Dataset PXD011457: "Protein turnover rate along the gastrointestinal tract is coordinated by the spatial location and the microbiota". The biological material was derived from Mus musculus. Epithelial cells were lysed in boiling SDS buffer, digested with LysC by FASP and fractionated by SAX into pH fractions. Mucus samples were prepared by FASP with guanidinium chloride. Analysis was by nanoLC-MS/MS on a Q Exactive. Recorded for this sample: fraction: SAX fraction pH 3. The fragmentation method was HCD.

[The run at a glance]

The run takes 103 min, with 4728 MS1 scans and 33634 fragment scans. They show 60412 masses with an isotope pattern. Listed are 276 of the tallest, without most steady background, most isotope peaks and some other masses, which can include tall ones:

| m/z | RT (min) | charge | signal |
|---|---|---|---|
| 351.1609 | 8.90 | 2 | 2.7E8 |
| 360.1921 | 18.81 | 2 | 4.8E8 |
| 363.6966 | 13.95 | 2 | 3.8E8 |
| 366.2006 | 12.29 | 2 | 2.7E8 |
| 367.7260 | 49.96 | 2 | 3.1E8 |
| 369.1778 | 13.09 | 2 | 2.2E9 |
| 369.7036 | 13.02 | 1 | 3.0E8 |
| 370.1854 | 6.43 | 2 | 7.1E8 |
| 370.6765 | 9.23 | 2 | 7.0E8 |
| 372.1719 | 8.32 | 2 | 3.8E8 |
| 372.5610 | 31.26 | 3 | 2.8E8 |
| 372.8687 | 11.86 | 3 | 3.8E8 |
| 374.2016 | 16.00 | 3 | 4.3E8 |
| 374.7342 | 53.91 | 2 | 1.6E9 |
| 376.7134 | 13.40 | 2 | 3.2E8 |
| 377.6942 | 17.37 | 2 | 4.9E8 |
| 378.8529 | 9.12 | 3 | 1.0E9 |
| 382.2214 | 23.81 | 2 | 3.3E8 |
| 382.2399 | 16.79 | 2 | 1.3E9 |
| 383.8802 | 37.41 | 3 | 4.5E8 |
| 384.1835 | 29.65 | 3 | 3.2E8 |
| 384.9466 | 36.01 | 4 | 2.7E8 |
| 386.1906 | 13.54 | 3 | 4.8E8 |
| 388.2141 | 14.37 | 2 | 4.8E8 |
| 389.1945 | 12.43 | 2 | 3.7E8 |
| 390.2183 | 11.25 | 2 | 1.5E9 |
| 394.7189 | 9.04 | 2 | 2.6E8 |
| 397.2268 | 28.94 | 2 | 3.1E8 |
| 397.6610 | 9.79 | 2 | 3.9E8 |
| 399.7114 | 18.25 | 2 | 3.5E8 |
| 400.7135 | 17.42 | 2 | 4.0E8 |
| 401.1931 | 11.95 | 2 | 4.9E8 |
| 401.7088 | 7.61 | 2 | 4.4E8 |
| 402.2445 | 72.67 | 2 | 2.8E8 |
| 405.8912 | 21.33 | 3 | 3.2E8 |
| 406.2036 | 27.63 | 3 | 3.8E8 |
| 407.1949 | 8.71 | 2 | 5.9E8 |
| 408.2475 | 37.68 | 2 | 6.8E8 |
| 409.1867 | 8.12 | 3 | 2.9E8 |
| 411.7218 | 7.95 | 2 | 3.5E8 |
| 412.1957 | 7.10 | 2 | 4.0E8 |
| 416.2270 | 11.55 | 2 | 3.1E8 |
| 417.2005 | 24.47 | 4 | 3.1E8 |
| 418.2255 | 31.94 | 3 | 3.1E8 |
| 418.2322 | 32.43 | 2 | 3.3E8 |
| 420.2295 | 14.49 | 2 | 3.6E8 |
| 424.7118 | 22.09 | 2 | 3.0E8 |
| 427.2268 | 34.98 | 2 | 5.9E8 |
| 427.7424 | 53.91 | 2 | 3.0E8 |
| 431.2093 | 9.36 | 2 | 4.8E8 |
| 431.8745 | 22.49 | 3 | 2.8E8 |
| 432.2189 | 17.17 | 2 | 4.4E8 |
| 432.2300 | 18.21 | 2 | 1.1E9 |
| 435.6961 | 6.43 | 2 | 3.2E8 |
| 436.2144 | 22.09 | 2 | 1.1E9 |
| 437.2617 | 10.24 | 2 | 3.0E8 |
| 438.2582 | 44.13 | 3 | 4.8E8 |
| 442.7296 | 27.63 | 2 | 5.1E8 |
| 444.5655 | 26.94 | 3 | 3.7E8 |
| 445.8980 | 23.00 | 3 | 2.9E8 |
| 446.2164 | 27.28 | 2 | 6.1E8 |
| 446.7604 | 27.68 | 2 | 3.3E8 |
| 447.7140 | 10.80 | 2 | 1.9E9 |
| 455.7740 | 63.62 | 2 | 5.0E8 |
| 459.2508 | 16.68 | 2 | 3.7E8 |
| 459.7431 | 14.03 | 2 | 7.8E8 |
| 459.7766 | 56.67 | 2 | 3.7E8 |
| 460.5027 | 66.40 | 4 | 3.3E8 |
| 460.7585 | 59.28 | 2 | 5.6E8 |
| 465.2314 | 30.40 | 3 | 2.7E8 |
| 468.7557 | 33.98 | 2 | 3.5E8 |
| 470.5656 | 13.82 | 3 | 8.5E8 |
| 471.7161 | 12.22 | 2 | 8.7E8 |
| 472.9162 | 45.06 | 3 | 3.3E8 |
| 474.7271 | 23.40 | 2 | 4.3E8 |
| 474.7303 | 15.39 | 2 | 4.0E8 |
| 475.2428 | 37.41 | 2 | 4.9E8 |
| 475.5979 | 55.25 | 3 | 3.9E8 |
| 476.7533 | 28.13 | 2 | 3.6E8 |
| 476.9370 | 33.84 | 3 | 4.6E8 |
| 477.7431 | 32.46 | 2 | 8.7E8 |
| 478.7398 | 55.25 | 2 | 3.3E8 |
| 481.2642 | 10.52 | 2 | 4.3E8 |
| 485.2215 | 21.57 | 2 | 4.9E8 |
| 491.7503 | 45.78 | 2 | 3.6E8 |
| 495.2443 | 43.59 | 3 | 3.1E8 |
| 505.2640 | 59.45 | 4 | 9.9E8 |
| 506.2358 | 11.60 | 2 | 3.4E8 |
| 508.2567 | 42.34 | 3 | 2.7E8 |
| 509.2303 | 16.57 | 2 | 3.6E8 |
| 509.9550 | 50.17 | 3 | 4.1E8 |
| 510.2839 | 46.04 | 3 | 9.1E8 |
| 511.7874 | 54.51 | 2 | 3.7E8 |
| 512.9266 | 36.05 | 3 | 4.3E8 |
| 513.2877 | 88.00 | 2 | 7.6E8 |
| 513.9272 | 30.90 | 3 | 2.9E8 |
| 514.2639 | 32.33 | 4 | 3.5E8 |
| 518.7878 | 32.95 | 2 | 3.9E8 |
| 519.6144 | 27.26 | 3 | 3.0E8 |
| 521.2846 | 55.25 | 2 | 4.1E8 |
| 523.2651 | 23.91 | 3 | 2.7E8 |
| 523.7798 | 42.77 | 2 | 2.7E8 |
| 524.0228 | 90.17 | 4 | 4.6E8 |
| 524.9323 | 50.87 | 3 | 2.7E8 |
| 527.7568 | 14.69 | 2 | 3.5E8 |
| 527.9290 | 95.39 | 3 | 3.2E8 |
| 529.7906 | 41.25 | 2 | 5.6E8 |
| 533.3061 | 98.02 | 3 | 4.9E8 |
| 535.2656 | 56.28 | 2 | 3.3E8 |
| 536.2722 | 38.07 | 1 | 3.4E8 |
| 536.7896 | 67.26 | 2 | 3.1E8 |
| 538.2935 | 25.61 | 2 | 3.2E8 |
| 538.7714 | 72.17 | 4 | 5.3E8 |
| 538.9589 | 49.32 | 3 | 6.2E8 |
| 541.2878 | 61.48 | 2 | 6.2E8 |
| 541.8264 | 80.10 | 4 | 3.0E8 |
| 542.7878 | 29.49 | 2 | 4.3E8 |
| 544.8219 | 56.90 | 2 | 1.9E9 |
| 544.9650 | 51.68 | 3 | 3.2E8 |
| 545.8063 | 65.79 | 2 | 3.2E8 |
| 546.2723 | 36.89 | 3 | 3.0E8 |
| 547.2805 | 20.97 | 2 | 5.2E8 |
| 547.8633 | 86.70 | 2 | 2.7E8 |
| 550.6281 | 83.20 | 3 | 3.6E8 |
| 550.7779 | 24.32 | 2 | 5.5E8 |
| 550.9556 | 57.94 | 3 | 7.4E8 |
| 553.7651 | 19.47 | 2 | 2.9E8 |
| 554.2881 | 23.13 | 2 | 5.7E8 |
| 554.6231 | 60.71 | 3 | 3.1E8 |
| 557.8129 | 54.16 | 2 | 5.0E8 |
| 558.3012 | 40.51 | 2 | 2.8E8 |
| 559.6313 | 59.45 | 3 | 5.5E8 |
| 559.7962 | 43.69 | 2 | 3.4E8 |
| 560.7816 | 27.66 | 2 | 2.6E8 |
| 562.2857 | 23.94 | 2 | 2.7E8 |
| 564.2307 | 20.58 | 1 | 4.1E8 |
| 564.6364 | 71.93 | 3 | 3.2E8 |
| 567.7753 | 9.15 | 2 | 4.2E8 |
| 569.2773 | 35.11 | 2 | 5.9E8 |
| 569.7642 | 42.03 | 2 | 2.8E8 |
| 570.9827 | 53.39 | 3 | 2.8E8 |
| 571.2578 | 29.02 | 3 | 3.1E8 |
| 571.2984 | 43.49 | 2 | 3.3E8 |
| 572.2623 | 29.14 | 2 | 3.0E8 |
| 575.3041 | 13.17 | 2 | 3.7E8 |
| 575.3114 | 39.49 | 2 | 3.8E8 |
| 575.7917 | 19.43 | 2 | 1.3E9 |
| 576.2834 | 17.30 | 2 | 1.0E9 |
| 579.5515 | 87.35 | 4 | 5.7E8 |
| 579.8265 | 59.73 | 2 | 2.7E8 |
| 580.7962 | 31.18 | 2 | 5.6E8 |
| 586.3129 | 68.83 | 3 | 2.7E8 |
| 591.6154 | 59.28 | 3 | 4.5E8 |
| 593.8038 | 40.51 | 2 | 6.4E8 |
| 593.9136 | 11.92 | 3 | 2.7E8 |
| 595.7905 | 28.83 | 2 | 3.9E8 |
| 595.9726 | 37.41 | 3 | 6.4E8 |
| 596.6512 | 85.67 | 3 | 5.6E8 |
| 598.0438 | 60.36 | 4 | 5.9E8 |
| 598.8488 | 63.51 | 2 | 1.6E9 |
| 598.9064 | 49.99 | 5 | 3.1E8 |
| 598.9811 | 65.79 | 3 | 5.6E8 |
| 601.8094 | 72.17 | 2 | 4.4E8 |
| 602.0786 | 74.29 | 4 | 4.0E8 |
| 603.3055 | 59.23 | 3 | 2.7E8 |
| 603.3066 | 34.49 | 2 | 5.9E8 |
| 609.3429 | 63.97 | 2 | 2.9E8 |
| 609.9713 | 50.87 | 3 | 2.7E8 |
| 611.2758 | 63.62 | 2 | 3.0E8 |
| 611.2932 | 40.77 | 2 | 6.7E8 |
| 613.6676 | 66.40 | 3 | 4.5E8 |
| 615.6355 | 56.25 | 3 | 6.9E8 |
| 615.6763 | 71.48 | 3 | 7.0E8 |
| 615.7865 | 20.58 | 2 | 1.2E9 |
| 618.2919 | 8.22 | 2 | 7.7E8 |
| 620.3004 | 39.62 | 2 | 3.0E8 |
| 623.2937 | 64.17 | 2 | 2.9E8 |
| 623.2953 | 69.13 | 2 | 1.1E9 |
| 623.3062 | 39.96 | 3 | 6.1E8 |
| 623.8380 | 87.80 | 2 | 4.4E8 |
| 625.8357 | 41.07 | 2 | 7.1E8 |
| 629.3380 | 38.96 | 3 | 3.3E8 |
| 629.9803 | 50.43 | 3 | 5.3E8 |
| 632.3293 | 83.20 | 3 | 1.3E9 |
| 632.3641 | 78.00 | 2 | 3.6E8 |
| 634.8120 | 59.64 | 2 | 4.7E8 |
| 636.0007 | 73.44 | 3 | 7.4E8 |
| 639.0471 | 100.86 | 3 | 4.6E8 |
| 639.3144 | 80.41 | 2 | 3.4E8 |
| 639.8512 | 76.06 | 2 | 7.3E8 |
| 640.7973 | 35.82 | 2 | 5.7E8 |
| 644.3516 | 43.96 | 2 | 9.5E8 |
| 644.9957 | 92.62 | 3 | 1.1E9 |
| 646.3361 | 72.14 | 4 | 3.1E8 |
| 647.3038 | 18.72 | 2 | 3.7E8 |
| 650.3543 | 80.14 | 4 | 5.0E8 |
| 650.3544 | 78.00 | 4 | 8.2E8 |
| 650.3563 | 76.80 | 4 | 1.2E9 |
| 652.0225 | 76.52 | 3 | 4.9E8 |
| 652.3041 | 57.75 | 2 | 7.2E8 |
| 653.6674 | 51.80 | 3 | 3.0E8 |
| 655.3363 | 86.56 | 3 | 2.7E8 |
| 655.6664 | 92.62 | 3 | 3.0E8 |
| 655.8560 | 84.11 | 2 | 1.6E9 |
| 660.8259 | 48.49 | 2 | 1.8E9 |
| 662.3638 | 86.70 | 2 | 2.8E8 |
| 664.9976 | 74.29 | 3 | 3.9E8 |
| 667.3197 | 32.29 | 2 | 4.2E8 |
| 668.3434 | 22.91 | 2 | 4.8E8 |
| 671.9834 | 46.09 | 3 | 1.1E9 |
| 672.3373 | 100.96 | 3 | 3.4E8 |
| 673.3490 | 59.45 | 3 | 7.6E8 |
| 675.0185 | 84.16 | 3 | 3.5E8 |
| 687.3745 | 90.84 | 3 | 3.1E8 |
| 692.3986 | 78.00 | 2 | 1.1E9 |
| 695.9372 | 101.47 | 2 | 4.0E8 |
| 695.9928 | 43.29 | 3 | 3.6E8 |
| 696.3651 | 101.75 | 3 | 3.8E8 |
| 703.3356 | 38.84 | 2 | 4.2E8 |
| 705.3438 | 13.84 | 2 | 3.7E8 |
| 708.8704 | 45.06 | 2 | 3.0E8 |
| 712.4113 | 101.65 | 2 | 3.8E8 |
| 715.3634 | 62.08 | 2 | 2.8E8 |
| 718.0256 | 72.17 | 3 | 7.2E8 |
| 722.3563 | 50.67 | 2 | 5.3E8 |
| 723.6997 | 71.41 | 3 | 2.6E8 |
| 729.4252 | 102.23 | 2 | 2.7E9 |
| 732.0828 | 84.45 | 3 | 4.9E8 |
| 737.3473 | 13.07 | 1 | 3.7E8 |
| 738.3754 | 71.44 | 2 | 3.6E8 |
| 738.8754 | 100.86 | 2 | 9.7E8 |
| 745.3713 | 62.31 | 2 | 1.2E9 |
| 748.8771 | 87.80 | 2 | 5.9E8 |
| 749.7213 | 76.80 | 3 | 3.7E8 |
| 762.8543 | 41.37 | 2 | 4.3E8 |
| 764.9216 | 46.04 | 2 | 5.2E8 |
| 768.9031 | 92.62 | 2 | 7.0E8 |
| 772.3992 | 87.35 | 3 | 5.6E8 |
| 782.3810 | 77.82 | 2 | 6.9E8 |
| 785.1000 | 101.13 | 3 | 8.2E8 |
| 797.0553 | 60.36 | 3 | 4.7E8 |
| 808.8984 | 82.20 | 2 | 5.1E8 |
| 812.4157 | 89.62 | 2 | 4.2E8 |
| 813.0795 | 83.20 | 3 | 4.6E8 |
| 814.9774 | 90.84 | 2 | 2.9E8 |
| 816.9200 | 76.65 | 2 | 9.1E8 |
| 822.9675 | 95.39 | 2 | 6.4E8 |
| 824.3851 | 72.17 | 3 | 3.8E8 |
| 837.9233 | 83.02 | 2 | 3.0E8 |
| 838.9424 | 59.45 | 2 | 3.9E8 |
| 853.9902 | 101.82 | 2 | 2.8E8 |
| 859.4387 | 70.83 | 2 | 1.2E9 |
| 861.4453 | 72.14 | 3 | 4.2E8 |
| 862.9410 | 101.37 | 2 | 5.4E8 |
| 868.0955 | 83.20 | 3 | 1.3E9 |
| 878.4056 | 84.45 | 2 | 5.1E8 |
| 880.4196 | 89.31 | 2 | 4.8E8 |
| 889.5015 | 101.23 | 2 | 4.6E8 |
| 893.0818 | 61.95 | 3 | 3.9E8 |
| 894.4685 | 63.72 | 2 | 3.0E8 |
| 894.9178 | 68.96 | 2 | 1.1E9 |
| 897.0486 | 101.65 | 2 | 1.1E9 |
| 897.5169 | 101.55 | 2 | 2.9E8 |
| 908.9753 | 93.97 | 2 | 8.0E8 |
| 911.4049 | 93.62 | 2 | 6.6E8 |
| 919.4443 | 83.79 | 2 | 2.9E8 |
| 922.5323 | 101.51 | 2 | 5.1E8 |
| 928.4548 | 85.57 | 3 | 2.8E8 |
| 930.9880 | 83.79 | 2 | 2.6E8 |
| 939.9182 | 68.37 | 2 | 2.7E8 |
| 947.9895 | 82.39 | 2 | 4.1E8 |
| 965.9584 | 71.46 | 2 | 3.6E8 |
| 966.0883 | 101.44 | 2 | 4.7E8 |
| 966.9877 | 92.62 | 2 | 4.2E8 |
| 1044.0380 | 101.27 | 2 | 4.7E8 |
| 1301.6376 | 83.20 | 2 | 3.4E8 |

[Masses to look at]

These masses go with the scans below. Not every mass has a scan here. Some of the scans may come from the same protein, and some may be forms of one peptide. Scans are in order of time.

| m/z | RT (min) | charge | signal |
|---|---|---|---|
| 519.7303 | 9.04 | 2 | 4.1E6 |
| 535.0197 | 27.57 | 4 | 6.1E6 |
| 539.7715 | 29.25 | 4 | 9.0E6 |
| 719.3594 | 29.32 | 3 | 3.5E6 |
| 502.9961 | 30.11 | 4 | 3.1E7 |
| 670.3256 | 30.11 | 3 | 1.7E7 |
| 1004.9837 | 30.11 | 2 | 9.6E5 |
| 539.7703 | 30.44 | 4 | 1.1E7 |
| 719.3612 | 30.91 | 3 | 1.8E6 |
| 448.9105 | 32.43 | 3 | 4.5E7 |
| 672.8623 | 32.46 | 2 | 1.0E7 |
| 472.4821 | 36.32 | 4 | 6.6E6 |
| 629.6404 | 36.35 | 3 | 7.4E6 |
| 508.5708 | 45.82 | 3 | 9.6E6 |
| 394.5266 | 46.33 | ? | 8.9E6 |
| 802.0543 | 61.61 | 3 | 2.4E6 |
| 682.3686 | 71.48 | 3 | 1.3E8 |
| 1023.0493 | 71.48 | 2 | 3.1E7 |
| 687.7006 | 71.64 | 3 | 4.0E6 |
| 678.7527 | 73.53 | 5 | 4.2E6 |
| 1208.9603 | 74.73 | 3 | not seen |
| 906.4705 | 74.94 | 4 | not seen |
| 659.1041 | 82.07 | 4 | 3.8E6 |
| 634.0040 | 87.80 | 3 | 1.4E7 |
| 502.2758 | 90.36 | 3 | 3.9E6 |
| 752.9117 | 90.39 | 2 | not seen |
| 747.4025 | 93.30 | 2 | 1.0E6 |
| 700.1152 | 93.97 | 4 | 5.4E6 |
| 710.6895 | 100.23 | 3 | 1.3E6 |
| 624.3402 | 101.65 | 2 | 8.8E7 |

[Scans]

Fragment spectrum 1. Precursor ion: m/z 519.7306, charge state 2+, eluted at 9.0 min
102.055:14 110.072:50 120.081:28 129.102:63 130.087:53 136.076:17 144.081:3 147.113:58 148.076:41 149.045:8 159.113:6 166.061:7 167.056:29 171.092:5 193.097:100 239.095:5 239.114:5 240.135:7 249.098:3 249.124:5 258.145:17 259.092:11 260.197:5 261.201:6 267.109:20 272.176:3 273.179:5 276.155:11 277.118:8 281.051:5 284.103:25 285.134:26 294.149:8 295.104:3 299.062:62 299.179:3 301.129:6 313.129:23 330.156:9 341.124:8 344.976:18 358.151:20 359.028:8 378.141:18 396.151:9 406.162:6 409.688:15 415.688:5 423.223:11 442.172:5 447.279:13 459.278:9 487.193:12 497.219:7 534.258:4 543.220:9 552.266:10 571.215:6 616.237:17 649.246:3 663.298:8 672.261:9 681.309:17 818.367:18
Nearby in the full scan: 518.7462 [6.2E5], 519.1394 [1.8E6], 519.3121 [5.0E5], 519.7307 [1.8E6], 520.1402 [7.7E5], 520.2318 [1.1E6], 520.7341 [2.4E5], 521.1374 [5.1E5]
Possible peptides:
1. (+57.02)-YHEEFEK, highly likely, 90%
Matched peaks:
193.097	a1
129.102	y1-H2O
147.113	y1
130.087	y1-NH3
110.072	immonium H
120.081	immonium F
358.151	b2
267.109	internal HE
378.141	internal HEE-H2O
818.367	y6
136.076	immonium Y
681.309	y5
258.145	y2-H2O
616.237	b4
409.688	y6 2+
102.055	immonium E
487.193	b3
276.155	y2
423.223	y3
259.092	internal EE
552.266	y4
396.151	internal HEE
330.156	a2
543.220	internal HEEF
277.118	internal EF
663.298	y5-H2O
406.162	internal EEF
249.124	internal EF-CO
239.114	internal HE-CO
534.258	y4-H2O
249.098	internal HE-H2O

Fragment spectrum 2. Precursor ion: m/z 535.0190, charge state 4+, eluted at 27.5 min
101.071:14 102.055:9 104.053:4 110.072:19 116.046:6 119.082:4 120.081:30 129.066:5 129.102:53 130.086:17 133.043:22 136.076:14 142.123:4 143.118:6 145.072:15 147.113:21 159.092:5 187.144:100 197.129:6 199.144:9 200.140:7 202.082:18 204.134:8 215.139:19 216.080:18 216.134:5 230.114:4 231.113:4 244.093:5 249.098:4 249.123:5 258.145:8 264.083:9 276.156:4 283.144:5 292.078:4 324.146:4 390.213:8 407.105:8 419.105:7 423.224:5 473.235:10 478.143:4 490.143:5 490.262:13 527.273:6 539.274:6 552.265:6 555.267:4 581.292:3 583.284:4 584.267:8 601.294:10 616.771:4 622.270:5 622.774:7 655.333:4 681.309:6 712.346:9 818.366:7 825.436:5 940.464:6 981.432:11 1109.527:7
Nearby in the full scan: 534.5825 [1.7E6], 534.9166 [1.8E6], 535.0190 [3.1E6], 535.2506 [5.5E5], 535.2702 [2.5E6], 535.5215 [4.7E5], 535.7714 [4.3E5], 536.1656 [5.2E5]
Against scan 1, the neutral mass is about 1098.60 Da heavier. Shared peaks include scan 1's y1, y2, y3, y4, y5 and y6.
Possible peptides:
1. KTQDQISNIKYHEEFEK, almost certain, 99%
Matched peaks:
129.102	y1-H2O
120.081	immonium F
147.113	y1
110.072	immonium H
130.086	y1-NH3
101.071	immonium Q
136.076	immonium Y
981.432	y7
473.235	b4
601.294	b5
102.055	immonium E
712.346	y11 2+
584.267	b5-NH3
258.145	y2-H2O
818.366	y6
1109.527	y8
681.309	y5
552.265	y4
423.224	y3
276.156	y2
583.284	b5-H2O
555.267	y8 2+

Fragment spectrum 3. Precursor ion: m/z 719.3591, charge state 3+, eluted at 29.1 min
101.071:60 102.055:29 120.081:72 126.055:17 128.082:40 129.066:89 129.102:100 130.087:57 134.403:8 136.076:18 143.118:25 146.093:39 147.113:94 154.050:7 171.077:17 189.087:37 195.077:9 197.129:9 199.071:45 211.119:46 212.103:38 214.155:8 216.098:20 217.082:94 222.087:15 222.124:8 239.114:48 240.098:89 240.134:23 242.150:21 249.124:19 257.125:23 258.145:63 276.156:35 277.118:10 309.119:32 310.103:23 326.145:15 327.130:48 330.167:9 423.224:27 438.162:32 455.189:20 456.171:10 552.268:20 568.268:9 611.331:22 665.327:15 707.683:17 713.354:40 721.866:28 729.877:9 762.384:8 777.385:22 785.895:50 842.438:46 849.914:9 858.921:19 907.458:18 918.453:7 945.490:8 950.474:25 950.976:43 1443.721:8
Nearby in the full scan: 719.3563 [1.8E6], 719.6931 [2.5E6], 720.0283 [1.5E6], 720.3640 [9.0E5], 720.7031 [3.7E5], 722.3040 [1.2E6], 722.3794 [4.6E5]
Possible peptides:
1. QQSELQSQVRYKEEFEK, almost certain, 99%
Matched peaks:
129.102	y1-H2O
147.113	y1
217.082	internal SE
240.098	b2-NH3
120.081	immonium F
258.145	y2-H2O
101.071	a1
130.087	y1-NH3
785.895	y12 2+
327.130	b3-NH3
239.114	b2-H2O
842.438	y13 2+
199.071	internal SE-H2O
950.976	y15 2+ isotope
713.354	prec-H2O 3+
189.087	internal SE-CO
276.156	y2
102.055	immonium E
721.866	y11 2+
423.224	y3
950.474	y15 2+
257.125	b2
777.385	y12-NH3 2+
242.150	internal LQ
552.268	y4
455.189	b4-H2O
216.098	internal QS
249.124	internal EF-CO
136.076	immonium Y
326.145	b3-H2O
665.327	b11-H2O 2+
456.171	b4-NH3
277.118	internal EF
568.268	b5-H2O
729.877	b12-NH3 2+
330.167	internal SEL
214.155	internal LQ-CO

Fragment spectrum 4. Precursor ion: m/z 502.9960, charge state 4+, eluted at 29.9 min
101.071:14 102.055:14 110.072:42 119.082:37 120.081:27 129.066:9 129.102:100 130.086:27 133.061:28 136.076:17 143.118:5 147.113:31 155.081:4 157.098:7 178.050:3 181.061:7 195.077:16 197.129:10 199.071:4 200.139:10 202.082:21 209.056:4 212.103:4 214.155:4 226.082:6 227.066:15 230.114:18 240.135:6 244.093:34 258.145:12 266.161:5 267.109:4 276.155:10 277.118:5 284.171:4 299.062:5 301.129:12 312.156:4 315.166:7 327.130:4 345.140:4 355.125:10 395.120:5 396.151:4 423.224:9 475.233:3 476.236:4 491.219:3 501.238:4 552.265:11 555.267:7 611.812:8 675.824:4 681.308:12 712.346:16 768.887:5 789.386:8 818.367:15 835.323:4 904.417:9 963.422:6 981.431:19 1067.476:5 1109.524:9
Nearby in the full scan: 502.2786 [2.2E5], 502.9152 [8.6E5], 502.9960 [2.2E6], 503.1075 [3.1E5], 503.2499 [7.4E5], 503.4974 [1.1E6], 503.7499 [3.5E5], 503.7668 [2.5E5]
Relative to scan 2, the neutral mass is about 128.09 Da lighter. Shared peaks include that scan's y3, y4, y5, y6, y7, y8, y8 2+ and y11 2+. Moved by the same mass: that scan's b4 to 345.140 (b3 here).
Possible peptides:
1. TQDQISNIKYHEEFEK, almost certain, 99%
Matched peaks:
129.102	y1-H2O
110.072	immonium H
244.093	internal QD
147.113	y1
130.086	y1-NH3
120.081	immonium F
202.082	internal SN
981.431	y7
230.114	b2
136.076	immonium Y
712.346	y11 2+
818.367	y6
102.055	immonium E
101.071	immonium Q
681.308	y5
258.145	y2-H2O
301.129	internal YH
552.265	y4
276.155	y2
1109.524	y8
423.224	y3
611.812	y9 2+
555.267	y8 2+
315.166	internal ISN
963.422	y7-H2O
768.887	y12 2+
277.118	internal EF
212.103	b2-H2O
396.151	internal HEE
345.140	b3
267.109	internal HE
327.130	b3-H2O
475.233	y11 3+
491.219	y7 2+

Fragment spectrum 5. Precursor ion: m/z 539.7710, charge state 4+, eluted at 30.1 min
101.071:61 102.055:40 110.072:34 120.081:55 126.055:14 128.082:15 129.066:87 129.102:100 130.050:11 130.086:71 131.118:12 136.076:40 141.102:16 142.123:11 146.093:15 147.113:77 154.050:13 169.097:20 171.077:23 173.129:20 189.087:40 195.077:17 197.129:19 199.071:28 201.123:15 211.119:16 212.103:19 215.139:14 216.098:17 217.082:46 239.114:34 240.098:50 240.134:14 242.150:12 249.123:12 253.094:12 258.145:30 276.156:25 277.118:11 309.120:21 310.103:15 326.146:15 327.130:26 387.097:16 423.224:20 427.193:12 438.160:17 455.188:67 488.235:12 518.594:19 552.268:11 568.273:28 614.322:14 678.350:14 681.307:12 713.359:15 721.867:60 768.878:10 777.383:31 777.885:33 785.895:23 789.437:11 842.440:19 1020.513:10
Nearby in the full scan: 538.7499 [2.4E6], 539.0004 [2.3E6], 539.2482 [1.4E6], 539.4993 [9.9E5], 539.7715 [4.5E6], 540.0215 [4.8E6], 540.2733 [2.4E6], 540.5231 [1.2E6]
The same neutral mass as scan 3, in a different charge state. Recurring here: scan 3's y1, y2, y3, y4, y11 2+, y12 2+ and y13 2+.
Possible peptides:
1. QQSELQSQVRYKEEFEK, almost certain, 99%
Matched peaks:
129.102	y1-H2O
147.113	y1
130.086	y1-NH3
455.188	b4-H2O
101.071	a1
721.867	y11 2+
120.081	immonium F
240.098	b2-NH3
217.082	internal SE
102.055	immonium E
136.076	immonium Y
189.087	internal SE-CO
239.114	b2-H2O
777.885	y12-NH3 2+ isotope
777.383	y12-NH3 2+
258.145	y2-H2O
568.273	b5-H2O
199.071	internal SE-H2O
327.130	b3-NH3
276.156	y2
785.895	y12 2+
423.224	y3
842.440	y13 2+
216.098	internal QS
326.146	b3-H2O
713.359	y11-NH3 2+
678.350	y10 2+
614.322	y9 2+
242.150	internal LQ
681.307	y5
249.123	internal EF-CO
552.268	y4
277.118	internal EF

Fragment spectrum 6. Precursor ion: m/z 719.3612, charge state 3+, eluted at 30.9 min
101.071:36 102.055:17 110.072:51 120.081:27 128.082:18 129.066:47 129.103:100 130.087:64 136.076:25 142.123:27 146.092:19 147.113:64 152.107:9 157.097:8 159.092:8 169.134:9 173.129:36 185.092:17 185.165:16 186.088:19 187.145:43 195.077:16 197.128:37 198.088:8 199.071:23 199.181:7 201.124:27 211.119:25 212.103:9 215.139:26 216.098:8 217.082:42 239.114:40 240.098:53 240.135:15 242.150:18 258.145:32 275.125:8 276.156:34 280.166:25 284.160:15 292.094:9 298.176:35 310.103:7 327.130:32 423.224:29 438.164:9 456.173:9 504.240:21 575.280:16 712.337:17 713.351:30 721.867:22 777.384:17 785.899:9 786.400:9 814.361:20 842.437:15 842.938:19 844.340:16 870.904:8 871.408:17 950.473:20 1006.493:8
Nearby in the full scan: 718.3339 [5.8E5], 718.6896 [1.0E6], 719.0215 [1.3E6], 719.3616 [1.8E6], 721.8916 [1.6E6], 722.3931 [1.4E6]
The same precursor as scan 3, but 2 min later. Shared peaks include scan 3's y1, y2, y3, y11 2+, y12 2+, y13 2+ and y15 2+.
Possible peptides:
1. QQSELQSQVRYKEEFEK, highly likely, 90%
Matched peaks:
129.103	y1-H2O
147.113	y1
130.087	y1-NH3
240.098	b2-NH3
239.114	b2-H2O
101.071	a1
276.156	y2
327.130	b3-NH3
258.145	y2-H2O
713.351	prec-H2O 3+
423.224	y3
120.081	immonium F
136.076	immonium Y
721.867	y11 2+
950.473	y15 2+
842.938	y13 2+ isotope
102.055	immonium E
777.384	y12-NH3 2+
842.437	y13 2+
786.400	y12 2+ isotope
456.173	b4-NH3
785.899	y12 2+

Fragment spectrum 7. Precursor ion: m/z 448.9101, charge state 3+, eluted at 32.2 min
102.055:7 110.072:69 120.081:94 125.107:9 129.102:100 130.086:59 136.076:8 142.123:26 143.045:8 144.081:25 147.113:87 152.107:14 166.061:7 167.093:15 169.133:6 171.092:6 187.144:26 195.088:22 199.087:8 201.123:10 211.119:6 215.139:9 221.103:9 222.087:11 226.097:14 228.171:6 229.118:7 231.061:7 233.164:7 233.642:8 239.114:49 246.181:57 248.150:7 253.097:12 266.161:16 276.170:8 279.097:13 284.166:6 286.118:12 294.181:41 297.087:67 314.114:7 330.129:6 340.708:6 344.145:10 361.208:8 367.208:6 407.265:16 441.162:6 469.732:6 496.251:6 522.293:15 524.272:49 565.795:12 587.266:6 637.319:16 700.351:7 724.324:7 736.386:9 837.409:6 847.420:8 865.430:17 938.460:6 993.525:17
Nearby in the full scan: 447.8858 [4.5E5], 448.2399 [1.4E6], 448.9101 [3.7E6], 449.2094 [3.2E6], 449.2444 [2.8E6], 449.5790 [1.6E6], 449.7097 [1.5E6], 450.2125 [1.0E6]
Possible peptides:
1. LTHKEVDDLFK, almost certain, 99%
Matched peaks:
129.102	y1-H2O
120.081	immonium F
147.113	y1
110.072	immonium H
130.086	y1-NH3
239.114	internal TH
294.181	y2
187.144	a2
993.525	y8
865.430	y7
266.161	internal HK
407.265	y3
637.319	y5
522.293	y4
565.795	y9 2+
201.123	internal EV-CO
344.145	internal EVD
221.103	internal TH-H2O
215.139	b2
736.386	y6
276.170	y2-H2O
847.420	y7-H2O
229.118	internal EV
102.055	immonium E
231.061	internal DD
211.119	internal TH-CO
367.208	internal THK
938.460	b8
496.251	internal THKE
330.129	internal VDD
469.732	b8 2+

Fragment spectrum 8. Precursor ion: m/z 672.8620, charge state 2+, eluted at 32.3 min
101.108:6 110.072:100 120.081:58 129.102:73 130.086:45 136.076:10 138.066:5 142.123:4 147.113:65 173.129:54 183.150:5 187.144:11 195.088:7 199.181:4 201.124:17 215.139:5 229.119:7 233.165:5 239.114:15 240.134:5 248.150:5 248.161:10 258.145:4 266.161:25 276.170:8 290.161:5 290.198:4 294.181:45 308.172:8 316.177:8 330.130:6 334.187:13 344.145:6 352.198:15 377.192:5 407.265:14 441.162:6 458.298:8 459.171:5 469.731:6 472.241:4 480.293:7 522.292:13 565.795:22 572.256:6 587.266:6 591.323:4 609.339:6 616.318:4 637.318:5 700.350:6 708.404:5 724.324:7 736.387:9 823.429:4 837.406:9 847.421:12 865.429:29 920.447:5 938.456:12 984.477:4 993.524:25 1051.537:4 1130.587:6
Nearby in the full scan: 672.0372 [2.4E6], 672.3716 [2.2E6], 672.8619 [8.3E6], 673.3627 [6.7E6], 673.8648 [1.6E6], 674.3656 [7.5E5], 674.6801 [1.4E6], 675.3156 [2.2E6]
Same neutral mass as scan 7, in a different charge state and at about the same time. Recurring here: scan 7's y2, y3, y4, y5, y6, y7, y8 and y9 2+.
Possible peptides:
1. LTHKEVDDLFK, almost certain, 99%
Matched peaks:
110.072	immonium H
129.102	y1-H2O
147.113	y1
120.081	immonium F
130.086	y1-NH3
294.181	y2
865.429	y7
266.161	internal HK
993.524	y8
565.795	y9 2+
201.124	internal EV-CO
352.198	b3
239.114	internal TH
407.265	y3
334.187	b3-H2O
522.292	y4
938.456	b8
847.421	y7-H2O
187.144	a2
736.387	y6
276.170	y2-H2O
480.293	b4
229.119	internal EV
330.130	internal VDD
469.731	b8 2+
609.339	b5
344.145	internal EVD
101.108	immonium K
1130.587	y9
215.139	b2
637.318	y5
459.171	internal EVDD
240.134	internal KE-H2O
920.447	b8-H2O
708.404	b6
616.318	y10 2+
1051.537	b9
472.241	internal KEVD
258.145	internal KE
591.323	b5-H2O
823.429	b7

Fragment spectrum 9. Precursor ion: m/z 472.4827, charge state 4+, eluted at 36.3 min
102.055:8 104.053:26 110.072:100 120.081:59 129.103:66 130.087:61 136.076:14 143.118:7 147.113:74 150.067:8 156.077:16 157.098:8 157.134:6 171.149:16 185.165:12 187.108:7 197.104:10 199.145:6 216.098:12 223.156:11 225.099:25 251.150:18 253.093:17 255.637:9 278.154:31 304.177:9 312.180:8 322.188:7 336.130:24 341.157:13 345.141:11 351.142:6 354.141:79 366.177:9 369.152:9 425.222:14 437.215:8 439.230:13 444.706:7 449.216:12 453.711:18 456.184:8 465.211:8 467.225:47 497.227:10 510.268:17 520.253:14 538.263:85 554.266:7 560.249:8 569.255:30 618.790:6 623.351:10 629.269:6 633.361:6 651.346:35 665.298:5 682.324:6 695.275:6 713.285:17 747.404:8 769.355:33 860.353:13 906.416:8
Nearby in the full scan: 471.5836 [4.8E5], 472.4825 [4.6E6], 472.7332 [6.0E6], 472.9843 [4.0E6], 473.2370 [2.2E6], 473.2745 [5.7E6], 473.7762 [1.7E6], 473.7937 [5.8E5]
Possible peptides:
1. TDHLALVGSSHSQEFMK, almost certain, 99%
Matched peaks:
110.072	immonium H
538.263	b5
354.141	b3
147.113	y1
129.103	y1-H2O
130.087	y1-NH3
120.081	immonium F
467.225	b4
651.346	b6
769.355	y6
278.154	y2
569.255	y10 2+
104.053	immonium M
225.099	internal SH
336.130	b3-H2O
453.711	y7 2+
251.150	internal HL
510.268	a5
253.093	internal DH
520.253	b5-H2O
425.222	y3
439.230	a4
449.216	b4-H2O
216.098	internal SQ
223.156	internal HL-CO
345.141	internal SQE
497.227	y8 2+
623.351	a6
197.104	internal SH-CO
369.152	internal GSSH
366.177	internal DHL
906.416	y7
102.055	immonium E
437.215	internal DHLA
560.249	y10-H2O 2+
157.098	internal VG
322.188	internal HLA
444.706	y7-H2O 2+
554.266	y4
682.324	y5
618.790	y11 2+
665.298	y5-NH3

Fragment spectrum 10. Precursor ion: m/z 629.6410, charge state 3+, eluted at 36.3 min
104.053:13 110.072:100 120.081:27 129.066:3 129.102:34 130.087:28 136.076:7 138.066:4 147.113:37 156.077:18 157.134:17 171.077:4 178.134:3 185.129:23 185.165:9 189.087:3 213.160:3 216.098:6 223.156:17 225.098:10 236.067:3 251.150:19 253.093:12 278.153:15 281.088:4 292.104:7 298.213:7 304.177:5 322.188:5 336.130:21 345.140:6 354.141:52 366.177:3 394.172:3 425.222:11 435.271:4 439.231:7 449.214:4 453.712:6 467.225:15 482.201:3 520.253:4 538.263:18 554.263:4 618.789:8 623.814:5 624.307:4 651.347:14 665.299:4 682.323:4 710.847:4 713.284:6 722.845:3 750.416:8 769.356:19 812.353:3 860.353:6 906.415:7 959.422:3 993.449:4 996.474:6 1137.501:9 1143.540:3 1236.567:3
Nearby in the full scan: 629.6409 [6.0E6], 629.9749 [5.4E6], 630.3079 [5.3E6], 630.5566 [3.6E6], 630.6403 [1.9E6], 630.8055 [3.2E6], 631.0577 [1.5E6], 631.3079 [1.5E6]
Same neutral mass as scan 9, at another charge and at about the same time. The peaks in common include that scan's y2, y3, y4, y5, y6, y7, y7 2+ and y11 2+.
Possible peptides:
1. TDHLALVGSSHSQEFMK, almost certain, 99%
Matched peaks:
110.072	immonium H
354.141	b3
147.113	y1
129.102	y1-H2O
130.087	y1-NH3
120.081	immonium F
185.129	internal LA
336.130	b3-H2O
769.356	y6
251.150	internal HL
538.263	b5
157.134	internal LA-CO
223.156	internal HL-CO
467.225	b4
278.153	y2
651.347	b6
104.053	immonium M
253.093	internal DH
425.222	y3
225.098	internal SH
1137.501	y10
185.165	internal LV-CO
750.416	b7
618.789	y11 2+
298.213	internal LAL
906.415	y7
439.231	a4
216.098	internal SQ
453.712	y7 2+
345.140	internal SQE
322.188	internal HLA
682.323	y5
435.271	internal HLAL
710.847	y13 2+
665.299	y5-NH3
449.214	b4-H2O
520.253	b5-H2O
554.263	y4
993.449	y8
482.201	internal HSQE
722.845	b14-H2O 2+
366.177	internal DHL
1236.567	y11
189.087	a2
213.160	internal LV

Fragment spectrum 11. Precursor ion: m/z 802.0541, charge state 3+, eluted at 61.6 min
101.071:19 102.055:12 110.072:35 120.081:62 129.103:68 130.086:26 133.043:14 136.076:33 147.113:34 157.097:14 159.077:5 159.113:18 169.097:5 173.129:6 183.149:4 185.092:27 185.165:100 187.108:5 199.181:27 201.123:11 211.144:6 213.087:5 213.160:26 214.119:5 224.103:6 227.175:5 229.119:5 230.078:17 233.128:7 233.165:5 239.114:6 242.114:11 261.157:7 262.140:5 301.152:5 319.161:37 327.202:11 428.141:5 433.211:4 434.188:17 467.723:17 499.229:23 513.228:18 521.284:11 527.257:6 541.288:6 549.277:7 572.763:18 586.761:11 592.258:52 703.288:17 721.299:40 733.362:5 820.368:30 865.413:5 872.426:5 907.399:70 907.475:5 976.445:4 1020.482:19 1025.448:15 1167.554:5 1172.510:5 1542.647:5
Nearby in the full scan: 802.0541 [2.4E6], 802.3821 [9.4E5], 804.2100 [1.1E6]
Possible peptides:
1. VLPSGIGHTTNC(+57.02)FLSVEGTDGDK, almost certain, 99%
Matched peaks:
185.165	a2
907.399	y9
129.103	y1-H2O
120.081	immonium F
592.258	y6
721.299	y7
319.161	y3
110.072	immonium H
147.113	y1
820.368	y8
185.092	internal PS
130.086	y1-NH3
213.160	b2
1020.482	y10
159.113	internal SV-CO
703.288	y7-H2O
434.188	y4
133.043	immonium C(cam)
157.097	internal PS-CO
102.055	immonium E
242.114	internal PSG
201.123	internal LS
549.277	internal PSGIGH
173.129	internal LS-CO
211.144	internal LP
239.114	internal HT
224.103	internal PSG-H2O
262.140	y2
169.097	internal SV-H2O
1167.554	y11
159.077	internal GT
229.119	internal VE
187.108	internal SV
301.152	y3-H2O
183.149	internal LP-CO

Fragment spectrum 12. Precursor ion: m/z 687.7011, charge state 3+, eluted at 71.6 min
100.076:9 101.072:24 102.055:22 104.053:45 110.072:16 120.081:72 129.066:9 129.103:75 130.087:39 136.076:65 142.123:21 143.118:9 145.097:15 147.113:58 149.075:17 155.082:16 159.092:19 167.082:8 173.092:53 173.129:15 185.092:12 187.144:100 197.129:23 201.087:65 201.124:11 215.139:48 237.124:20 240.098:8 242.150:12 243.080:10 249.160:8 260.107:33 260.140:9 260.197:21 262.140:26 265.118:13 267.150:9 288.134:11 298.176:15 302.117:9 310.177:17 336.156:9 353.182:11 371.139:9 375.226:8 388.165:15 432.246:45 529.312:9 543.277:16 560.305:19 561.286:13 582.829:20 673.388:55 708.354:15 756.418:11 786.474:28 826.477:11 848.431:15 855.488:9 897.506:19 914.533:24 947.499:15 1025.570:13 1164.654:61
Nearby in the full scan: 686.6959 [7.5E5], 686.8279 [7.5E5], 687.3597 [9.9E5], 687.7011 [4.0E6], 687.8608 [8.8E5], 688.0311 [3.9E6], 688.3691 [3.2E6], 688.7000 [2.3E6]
Possible peptides:
1. LTTYAM(+15.99)TVPFVRQQVYK, highly likely, 90%
Matched peaks:
187.144	a2
129.103	y1-H2O
120.081	immonium F
136.076	immonium Y
1164.654	y9
147.113	y1
215.139	b2
104.053	immonium M
130.087	y1-NH3
101.072	immonium Q
197.129	b2-H2O
582.829	y9 2+
310.177	y2
298.176	b3-H2O
756.418	internal PFVRQQ
336.156	internal TYA

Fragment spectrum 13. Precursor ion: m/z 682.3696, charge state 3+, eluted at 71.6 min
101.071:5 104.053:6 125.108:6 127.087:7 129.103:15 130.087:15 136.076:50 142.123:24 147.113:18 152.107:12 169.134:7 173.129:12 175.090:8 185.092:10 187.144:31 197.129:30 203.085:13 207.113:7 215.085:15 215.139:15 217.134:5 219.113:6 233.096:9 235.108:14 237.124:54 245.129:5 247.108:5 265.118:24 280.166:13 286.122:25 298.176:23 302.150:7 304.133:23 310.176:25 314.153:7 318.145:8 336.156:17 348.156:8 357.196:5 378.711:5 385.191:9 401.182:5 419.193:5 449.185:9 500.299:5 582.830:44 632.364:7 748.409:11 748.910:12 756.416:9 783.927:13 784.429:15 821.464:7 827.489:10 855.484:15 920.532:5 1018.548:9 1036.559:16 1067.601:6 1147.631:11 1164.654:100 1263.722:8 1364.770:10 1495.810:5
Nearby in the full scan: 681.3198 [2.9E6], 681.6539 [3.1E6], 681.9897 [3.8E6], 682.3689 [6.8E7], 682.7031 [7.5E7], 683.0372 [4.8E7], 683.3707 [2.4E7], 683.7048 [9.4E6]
Relative to scan 12, the neutral mass is about 15.99 Da lighter. Shared peaks include scan 12's b2, y1, y2, y9 and y9 2+.
Possible peptides:
1. LTTYAMTVPFVRQQVYK, almost certain, 99%
Matched peaks:
1164.654	y9
237.124	internal TY-CO
136.076	immonium Y
582.830	y9 2+
187.144	a2
197.129	b2-H2O
310.176	y2
286.122	internal AMT-H2O
265.118	internal TY
304.133	internal AMT
298.176	b3-H2O
147.113	y1
336.156	internal TYA
215.139	b2
130.087	y1-NH3
215.085	internal MT-H2O
129.103	y1-H2O
784.429	y13 2+ isotope
235.108	internal YA
203.085	internal AM
783.927	y13 2+
748.910	y12 2+ isotope
748.409	y12 2+
1147.631	y9-NH3
1364.770	y11
233.096	internal MT
756.416	internal PFVRQQ
318.145	internal TYA-H2O
175.090	internal AM-CO
1263.722	y10
632.364	y10 2+
207.113	internal YA-CO
821.464	y6
104.053	immonium M
1067.601	y8
245.129	internal PF
247.108	internal TY-H2O
217.134	internal PF-CO
1495.810	y12
101.071	immonium Q
920.532	y7
500.299	internal PFVR

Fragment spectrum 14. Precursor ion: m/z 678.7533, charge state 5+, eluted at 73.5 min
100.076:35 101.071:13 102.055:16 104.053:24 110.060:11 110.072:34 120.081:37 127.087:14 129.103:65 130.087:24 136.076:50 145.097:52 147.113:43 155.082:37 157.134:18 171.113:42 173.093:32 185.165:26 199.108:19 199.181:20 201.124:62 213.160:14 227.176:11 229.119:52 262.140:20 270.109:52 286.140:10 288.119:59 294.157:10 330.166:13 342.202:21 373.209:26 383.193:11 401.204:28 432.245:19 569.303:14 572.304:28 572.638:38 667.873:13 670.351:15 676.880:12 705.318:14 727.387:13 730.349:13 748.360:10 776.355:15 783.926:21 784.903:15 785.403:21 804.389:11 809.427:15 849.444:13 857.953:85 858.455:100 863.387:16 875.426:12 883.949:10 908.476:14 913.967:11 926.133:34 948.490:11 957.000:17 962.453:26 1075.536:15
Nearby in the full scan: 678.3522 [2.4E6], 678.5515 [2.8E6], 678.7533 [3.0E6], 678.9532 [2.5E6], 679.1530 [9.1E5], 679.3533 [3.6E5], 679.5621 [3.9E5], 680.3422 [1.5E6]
Possible peptides:
1. ATDLLVSMRC(+57.02)LGASPTPGEVQRHLQTHGIDK isolated at M+2, highly likely, 90%
Matched peaks:
858.455	y15 2+ isotope
857.953	y15 2+
129.103	y1-H2O
288.119	b3
145.097	a2
270.109	b3-H2O
147.113	y1
572.638	y15 3+ isotope
155.082	b2-H2O
110.072	immonium H
173.093	b2
572.304	y15 3+
401.204	b4
373.209	a4
130.087	y1-NH3
104.053	immonium M
342.202	internal DLL
262.140	y2
432.245	y4
957.000	y17 2+
102.055	immonium E
670.351	y6
809.427	y14 2+
908.476	y16 2+
569.303	y5
849.444	y15-NH3 2+
330.166	internal TDL
101.071	immonium Q
948.490	y17-NH3 2+
383.193	b4-H2O
286.140	internal SPT

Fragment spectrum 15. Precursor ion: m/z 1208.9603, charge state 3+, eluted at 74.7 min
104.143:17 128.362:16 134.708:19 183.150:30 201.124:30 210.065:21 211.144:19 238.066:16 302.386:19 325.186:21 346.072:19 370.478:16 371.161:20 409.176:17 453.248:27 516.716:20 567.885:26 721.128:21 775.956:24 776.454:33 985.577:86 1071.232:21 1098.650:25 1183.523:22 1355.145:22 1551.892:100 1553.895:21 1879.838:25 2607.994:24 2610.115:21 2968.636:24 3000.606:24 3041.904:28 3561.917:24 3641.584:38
Possible peptides:
1. EVESVTPEHC(+57.02)IFASNTSALPINQIAAVSKRPEK isolated at M+2, about even, 50%
2. EVESVTPEHC(+57.02)IFASNTSALPIN(+0.98)QIAAVSKRPEK isolated at M+1, less likely, 5%
3. something unlisted, about even, 45%
Matched peaks under the best match:
985.577	y9
776.454	y14 2+ isotope
201.124	a2
453.248	internal PINQ
1098.650	y10
775.956	y14 2+
1355.145	b25 2+
325.186	internal PIN

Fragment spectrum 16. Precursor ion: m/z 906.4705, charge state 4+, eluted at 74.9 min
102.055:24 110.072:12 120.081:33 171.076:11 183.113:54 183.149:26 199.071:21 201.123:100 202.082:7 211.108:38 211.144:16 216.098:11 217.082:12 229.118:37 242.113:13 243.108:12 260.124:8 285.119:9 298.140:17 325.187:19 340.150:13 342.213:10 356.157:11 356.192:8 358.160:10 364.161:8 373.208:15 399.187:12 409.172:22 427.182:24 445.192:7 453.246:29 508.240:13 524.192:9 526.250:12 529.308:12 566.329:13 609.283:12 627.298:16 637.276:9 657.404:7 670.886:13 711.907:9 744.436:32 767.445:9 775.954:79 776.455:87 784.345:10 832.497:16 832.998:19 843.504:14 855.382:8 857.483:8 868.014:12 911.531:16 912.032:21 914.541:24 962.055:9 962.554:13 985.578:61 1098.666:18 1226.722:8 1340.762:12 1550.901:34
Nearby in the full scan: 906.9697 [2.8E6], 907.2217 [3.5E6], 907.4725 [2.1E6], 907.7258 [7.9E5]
Possible peptides:
1. EVESVTPEHC(+57.02)IFASNTSALPINQIAAVSKRPEK, almost certain, 99%
Matched peaks:
201.123	a2
776.455	y14 2+ isotope
775.954	y14 2+
985.578	y9
211.108	b2-H2O
229.118	b2
1550.901	y14
120.081	immonium F
744.436	y6
453.246	internal PINQ
183.149	internal LP-CO
914.541	y8
427.182	b4-H2O
102.055	a1
912.032	y17 2+ isotope
199.071	internal ES-H2O
832.998	y15 2+ isotope
325.187	internal PIN
1098.666	y10
911.531	y17 2+
211.144	internal LP
627.298	b6-H2O
832.497	y15 2+
373.208	y3
843.504	y7
962.554	y18 2+ isotope
566.329	internal PINQI
670.886	y12 2+
242.113	internal TSA-H2O
340.150	b3-H2O
529.308	y4
868.014	y16 2+
243.108	internal NQ
217.082	internal ES
526.250	b5-H2O
110.072	immonium H
1340.762	y12
216.098	internal NT
784.345	internal PEHC(+57.02)IF
358.160	b3
767.445	y14-NH3 2+
962.055	y18 2+
637.276	internal PEHC(+57.02)I
524.192	internal PEHC(+57.02)
1226.722	y11
260.124	internal TSA
356.192	internal INQ
364.161	internal PEH
445.192	b4
657.404	y5
202.082	internal SN

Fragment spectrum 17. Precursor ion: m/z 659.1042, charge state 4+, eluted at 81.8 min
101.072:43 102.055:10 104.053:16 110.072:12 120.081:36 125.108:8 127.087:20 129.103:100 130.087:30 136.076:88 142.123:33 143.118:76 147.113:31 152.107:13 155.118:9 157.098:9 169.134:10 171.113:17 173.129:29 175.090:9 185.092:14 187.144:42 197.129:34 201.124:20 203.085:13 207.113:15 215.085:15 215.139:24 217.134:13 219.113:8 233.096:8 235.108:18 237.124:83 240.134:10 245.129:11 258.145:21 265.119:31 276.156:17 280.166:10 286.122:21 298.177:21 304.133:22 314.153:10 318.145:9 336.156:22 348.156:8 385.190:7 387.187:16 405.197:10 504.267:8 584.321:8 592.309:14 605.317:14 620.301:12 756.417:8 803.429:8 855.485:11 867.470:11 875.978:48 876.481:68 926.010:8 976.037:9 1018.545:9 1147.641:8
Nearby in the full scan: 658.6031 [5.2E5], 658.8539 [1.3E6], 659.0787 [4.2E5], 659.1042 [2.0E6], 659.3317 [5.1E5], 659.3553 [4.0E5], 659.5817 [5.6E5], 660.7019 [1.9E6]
Possible peptides:
1. LTTYAMTVPFVRQQVYKTVEEK isolated at M+2, highly likely, 90%
Matched peaks:
129.103	y1-H2O
136.076	immonium Y
876.481	y14 2+ isotope
875.978	y14 2+
101.072	immonium Q
187.144	a2
120.081	immonium F
197.129	b2-H2O
147.113	y1
130.087	y1-NH3
215.139	b2
304.133	internal AMT
336.156	internal TYA
258.145	y2-H2O
298.177	b3-H2O
286.122	internal AMT-H2O
276.156	y2
387.187	y3-H2O
104.053	immonium M
605.317	y5
867.470	y14-NH3 2+
102.055	immonium E
405.197	y3
976.037	y16 2+
318.145	internal TYA-H2O
584.321	y14 3+
504.267	y4
756.417	internal PFVRQQ

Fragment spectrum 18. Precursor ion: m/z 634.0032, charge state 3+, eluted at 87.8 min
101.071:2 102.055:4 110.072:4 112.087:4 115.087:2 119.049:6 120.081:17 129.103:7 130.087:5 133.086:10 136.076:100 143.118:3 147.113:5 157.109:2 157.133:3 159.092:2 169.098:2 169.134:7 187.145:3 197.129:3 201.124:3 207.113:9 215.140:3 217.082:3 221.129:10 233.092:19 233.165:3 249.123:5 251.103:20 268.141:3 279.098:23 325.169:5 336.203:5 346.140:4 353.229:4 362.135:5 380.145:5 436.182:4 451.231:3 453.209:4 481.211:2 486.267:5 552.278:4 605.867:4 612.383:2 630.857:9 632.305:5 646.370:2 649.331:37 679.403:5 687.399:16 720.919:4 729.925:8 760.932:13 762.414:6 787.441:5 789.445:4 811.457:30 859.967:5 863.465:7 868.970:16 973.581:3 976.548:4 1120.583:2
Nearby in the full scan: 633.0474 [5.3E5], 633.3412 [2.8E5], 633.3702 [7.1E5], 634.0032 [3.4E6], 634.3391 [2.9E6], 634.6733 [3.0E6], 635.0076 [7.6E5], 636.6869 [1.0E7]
Possible peptides:
1. YDTFIQRITIPVRDY, almost certain, 99%
Matched peaks:
136.076	immonium Y
649.331	y5
811.457	y13 2+
279.098	b2
251.103	a2
120.081	immonium F
868.970	y14 2+
687.399	y11 2+
760.932	y12 2+
221.129	internal TF-CO
630.857	y10 2+
863.465	y7
169.134	internal PV-CO
762.414	y6
249.123	internal TF
859.967	b14 2+
362.135	b3-H2O
325.169	y5 2+
632.305	y5-NH3
380.145	b3
436.182	y3-NH3
552.278	y4
112.087	immonium R-NH3
353.229	internal PVR
976.548	y8
453.209	y3
187.145	internal IT-CO
197.129	internal PV
215.140	internal IT
217.082	internal DT
101.071	immonium Q
1120.583	b9-H2O

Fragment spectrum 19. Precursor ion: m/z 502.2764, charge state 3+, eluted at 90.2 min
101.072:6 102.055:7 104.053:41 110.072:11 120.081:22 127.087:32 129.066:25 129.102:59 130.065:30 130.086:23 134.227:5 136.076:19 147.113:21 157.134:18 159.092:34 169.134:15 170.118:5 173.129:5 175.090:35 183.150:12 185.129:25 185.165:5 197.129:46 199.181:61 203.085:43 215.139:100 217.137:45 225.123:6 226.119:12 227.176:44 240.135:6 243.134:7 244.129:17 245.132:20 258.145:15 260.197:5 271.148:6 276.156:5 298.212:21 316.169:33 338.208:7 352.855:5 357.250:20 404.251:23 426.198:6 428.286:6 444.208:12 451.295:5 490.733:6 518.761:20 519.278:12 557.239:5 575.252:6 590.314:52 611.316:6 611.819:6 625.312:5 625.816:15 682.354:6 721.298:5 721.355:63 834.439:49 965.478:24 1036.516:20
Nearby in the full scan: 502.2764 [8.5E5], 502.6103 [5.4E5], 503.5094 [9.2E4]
Possible peptides:
1. EILLAMLMADKEK, almost certain, 99%
Matched peaks:
215.139	a2
721.355	y6
129.102	y1-H2O
590.314	y5
834.439	y7
104.053	immonium M
316.169	internal LAM
965.478	y8
404.251	y3
130.086	y1-NH3
298.212	internal LLA
147.113	y1
518.761	y9 2+
1036.516	y9
258.145	y2-H2O
444.208	internal ADKE
519.278	y4
338.208	b3-H2O
243.134	b2
102.055	a1
225.123	b2-H2O
276.156	y2
451.295	b4-H2O

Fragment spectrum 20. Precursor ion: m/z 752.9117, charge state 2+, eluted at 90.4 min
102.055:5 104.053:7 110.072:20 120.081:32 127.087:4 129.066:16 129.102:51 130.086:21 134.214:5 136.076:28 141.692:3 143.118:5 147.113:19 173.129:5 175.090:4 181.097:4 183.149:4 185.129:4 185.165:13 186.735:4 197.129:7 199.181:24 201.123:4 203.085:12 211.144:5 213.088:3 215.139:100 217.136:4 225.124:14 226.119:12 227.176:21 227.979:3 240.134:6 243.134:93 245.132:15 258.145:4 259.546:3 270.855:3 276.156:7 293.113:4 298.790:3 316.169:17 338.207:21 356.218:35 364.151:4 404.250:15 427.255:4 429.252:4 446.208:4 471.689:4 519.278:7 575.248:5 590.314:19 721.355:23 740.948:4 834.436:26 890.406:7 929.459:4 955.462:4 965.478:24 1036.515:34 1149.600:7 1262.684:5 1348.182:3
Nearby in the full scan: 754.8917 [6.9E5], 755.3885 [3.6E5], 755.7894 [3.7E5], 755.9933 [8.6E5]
The same neutral mass as scan 19, at another charge and at about the same time. Recurring here: scan 19's y2, y3, y4, y5, y6, y7, y8 and y9.
Possible peptides:
1. EILLAMLMADKEK, almost certain, 99%
Matched peaks:
215.139	a2
243.134	b2
129.102	y1-H2O
356.218	b3
1036.515	y9
834.436	y7
199.181	internal IL-CO
965.478	y8
721.355	y6
227.176	internal IL
338.207	b3-H2O
130.086	y1-NH3
590.314	y5
147.113	y1
316.169	internal LAM
245.132	internal ML
404.250	y3
225.124	b2-H2O
203.085	internal AM
1149.600	y10
276.156	y2
519.278	y4
104.053	immonium M
1262.684	y11
102.055	a1
175.090	internal AM-CO
258.145	y2-H2O
429.252	internal LLAM
446.208	internal MADK
217.136	internal ML-CO
185.129	internal LA

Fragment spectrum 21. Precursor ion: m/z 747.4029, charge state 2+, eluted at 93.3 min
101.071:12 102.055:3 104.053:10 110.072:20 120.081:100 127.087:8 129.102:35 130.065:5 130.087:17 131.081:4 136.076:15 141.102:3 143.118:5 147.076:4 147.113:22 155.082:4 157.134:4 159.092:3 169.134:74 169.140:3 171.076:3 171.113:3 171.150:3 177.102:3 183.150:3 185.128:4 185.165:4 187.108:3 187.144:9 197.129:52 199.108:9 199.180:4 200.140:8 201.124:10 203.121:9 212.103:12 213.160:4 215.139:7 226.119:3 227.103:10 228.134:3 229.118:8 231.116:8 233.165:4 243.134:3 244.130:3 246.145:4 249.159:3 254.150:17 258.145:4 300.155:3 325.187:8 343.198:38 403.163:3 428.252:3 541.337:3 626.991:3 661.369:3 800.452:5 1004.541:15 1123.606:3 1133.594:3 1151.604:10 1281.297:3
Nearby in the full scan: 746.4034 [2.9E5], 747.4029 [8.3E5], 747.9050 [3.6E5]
Possible peptides:
1. KLDALTTGFGFPVGA, almost certain, 98%
Matched peaks:
120.081	immonium F
343.198	y4
254.150	internal PVG
1004.541	b10
1151.604	b11
325.187	y4-H2O
800.452	b8
147.076	y2
246.145	y3
300.155	internal LDA
541.337	b5
1133.594	b11-H2O
228.134	y3-H2O
428.252	b4

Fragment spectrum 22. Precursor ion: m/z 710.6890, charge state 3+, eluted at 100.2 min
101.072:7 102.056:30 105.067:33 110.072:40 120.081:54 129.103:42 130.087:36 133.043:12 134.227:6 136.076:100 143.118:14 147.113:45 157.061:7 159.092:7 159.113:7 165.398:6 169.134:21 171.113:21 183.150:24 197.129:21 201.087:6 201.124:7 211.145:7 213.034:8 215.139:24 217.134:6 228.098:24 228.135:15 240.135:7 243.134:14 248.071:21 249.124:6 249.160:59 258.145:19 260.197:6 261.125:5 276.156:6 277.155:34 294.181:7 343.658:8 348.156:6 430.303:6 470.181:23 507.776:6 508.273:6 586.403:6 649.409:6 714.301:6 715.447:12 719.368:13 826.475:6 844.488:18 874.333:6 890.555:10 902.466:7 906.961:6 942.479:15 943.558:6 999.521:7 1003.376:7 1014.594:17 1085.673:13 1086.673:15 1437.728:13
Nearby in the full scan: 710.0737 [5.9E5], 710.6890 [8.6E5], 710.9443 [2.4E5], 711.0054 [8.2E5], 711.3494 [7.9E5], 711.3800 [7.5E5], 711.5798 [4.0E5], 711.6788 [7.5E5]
Possible peptides:
1. HSMNPFC(+57.02)EIAVEEAVRLK, almost certain, 99%
Matched peaks:
120.081	immonium F
147.113	y1
129.103	y1-H2O
110.072	immonium H
130.087	y1-NH3
102.056	immonium E
470.181	b4
844.488	y7
1014.594	y9
715.447	y6
133.043	immonium C(cam)
1003.376	b8
260.197	y2
943.558	y8
826.475	y7-H2O
714.301	b6
874.333	b7
586.403	y5

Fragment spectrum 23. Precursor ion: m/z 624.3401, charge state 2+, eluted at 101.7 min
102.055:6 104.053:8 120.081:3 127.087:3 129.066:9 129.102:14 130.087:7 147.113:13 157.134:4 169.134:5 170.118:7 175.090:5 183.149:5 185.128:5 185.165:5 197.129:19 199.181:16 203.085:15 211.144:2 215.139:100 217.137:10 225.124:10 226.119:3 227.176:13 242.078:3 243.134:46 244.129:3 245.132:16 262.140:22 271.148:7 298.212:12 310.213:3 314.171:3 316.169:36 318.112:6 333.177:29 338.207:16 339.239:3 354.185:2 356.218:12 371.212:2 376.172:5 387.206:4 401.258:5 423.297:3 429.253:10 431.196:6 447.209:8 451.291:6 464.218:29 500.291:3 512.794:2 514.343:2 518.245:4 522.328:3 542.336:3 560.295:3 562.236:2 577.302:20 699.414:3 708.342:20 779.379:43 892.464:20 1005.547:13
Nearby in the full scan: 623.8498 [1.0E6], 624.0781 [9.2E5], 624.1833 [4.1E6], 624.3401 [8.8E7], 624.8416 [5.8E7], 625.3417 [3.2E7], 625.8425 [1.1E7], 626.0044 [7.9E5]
Compared with scan 19, this peptide measures about 257.14 Da lighter. Recurring here: scan 19's b2 and y1. Moved by the same mass: that scan's y4 to 262.140 (y2 here), y5 to 333.177 (y3 here), y6 to 464.218 (y4 here), y7 to 577.302 (y5 here), y8 to 708.342 (y6 here).
Possible peptides:
1. EILLAMLMADK, almost certain, 99%
Matched peaks:
215.139	a2
243.134	b2
779.379	y7
316.169	internal LAM
464.218	y4
333.177	y3
262.140	y2
892.464	y8
577.302	y5
708.342	y6
199.181	internal IL-CO
245.132	internal ML
338.207	b3-H2O
203.085	internal AM
129.102	y1-H2O
147.113	y1
227.176	internal IL
1005.547	y9
356.218	b3
298.212	internal LLA
217.137	internal ML-CO
429.253	internal LLAM
225.124	b2-H2O
447.209	internal AMLM
104.053	immonium M
130.087	y1-NH3
451.291	b4-H2O
102.055	a1
318.112	internal MAD
431.196	internal LMAD
175.090	internal AM-CO
376.172	internal MLM
185.128	internal LA
157.134	internal LA-CO
522.328	b5-H2O
244.129	y2-H2O

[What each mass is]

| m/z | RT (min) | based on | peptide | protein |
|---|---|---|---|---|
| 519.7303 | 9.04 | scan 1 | (+57.02)-YHEEFEK | Lasp1 |
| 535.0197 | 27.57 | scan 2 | KTQDQISNIKYHEEFEK | Lasp1 |
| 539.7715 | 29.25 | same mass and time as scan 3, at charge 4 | QQSELQSQVRYKEEFEK | Lasp1 |
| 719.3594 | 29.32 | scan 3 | QQSELQSQVRYKEEFEK | Lasp1 |
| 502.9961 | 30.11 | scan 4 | TQDQISNIKYHEEFEK | Lasp1 |
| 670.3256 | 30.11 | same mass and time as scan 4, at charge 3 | TQDQISNIKYHEEFEK | Lasp1 |
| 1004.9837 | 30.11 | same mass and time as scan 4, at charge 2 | TQDQISNIKYHEEFEK | Lasp1 |
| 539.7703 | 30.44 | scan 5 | QQSELQSQVRYKEEFEK | Lasp1 |
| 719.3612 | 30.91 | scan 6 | QQSELQSQVRYKEEFEK | Lasp1 |
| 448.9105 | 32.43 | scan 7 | LTHKEVDDLFK | Calml4 |
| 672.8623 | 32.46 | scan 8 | LTHKEVDDLFK | Calml4 |
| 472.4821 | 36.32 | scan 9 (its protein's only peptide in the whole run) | TDHLALVGSSHSQEFMK | Sec16b (rests on one peptide) |
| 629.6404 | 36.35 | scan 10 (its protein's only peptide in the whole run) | TDHLALVGSSHSQEFMK | Sec16b (rests on one peptide) |
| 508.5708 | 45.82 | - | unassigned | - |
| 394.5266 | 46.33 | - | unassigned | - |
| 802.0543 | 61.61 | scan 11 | VLPSGIGHTTNC(+57.02)FLSVEGTDGDK | Mfn1 |
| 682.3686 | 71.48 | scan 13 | LTTYAMTVPFVRQQVYK | Hadha |
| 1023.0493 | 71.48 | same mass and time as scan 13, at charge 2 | LTTYAMTVPFVRQQVYK | Hadha |
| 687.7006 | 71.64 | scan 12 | LTTYAM(+15.99)TVPFVRQQVYK | Hadha |
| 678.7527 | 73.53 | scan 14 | ATDLLVSMRC(+57.02)LGASPTPGEVQRHLQTHGIDK isolated at M+2 | Calml4 |
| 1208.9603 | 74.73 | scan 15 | EVESVTPEHC(+57.02)IFASNTSALPINQIAAVSKRPEK isolated at M+2 (only a guess) | Hadha, if the peptide is right |
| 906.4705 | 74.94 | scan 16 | EVESVTPEHC(+57.02)IFASNTSALPINQIAAVSKRPEK | Hadha |
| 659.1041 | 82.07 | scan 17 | LTTYAMTVPFVRQQVYKTVEEK isolated at M+2 | Hadha |
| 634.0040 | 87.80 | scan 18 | YDTFIQRITIPVRDY | Calml4 |
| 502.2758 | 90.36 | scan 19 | EILLAMLMADKEK | Calml4 |
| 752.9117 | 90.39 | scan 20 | EILLAMLMADKEK | Calml4 |
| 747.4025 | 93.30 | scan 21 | KLDALTTGFGFPVGA | Hadha |
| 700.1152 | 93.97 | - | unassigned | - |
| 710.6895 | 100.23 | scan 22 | HSMNPFC(+57.02)EIAVEEAVRLK | Etfb |
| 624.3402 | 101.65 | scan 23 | EILLAMLMADK | Calml4 |

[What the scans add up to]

- Scans 1, 2, 3, 4, 5 and 6: 4 peptides of LIM and SH3 domain protein 1 (Lasp1, Q61792). These scans cover residues 76-92 and 112-128 of its 263 residues.
- Scans 7, 8, 14, 18, 19, 20 and 23: 5 peptides of Calmodulin-like protein 4 (Calml4, Q91WQ9). These scans cover residues 30-60, 85-97, 117-127 and 139-153 of its 153 residues.
- Scans 12, 13, 16, 17 and 21: 4 peptides of Trifunctional enzyme subunit alpha, mitochondrial (Hadha, Q8BMS1). These scans cover residues 268-289, 461-493 and 570-584 of its 763 residues. Scan 15 may belong here too.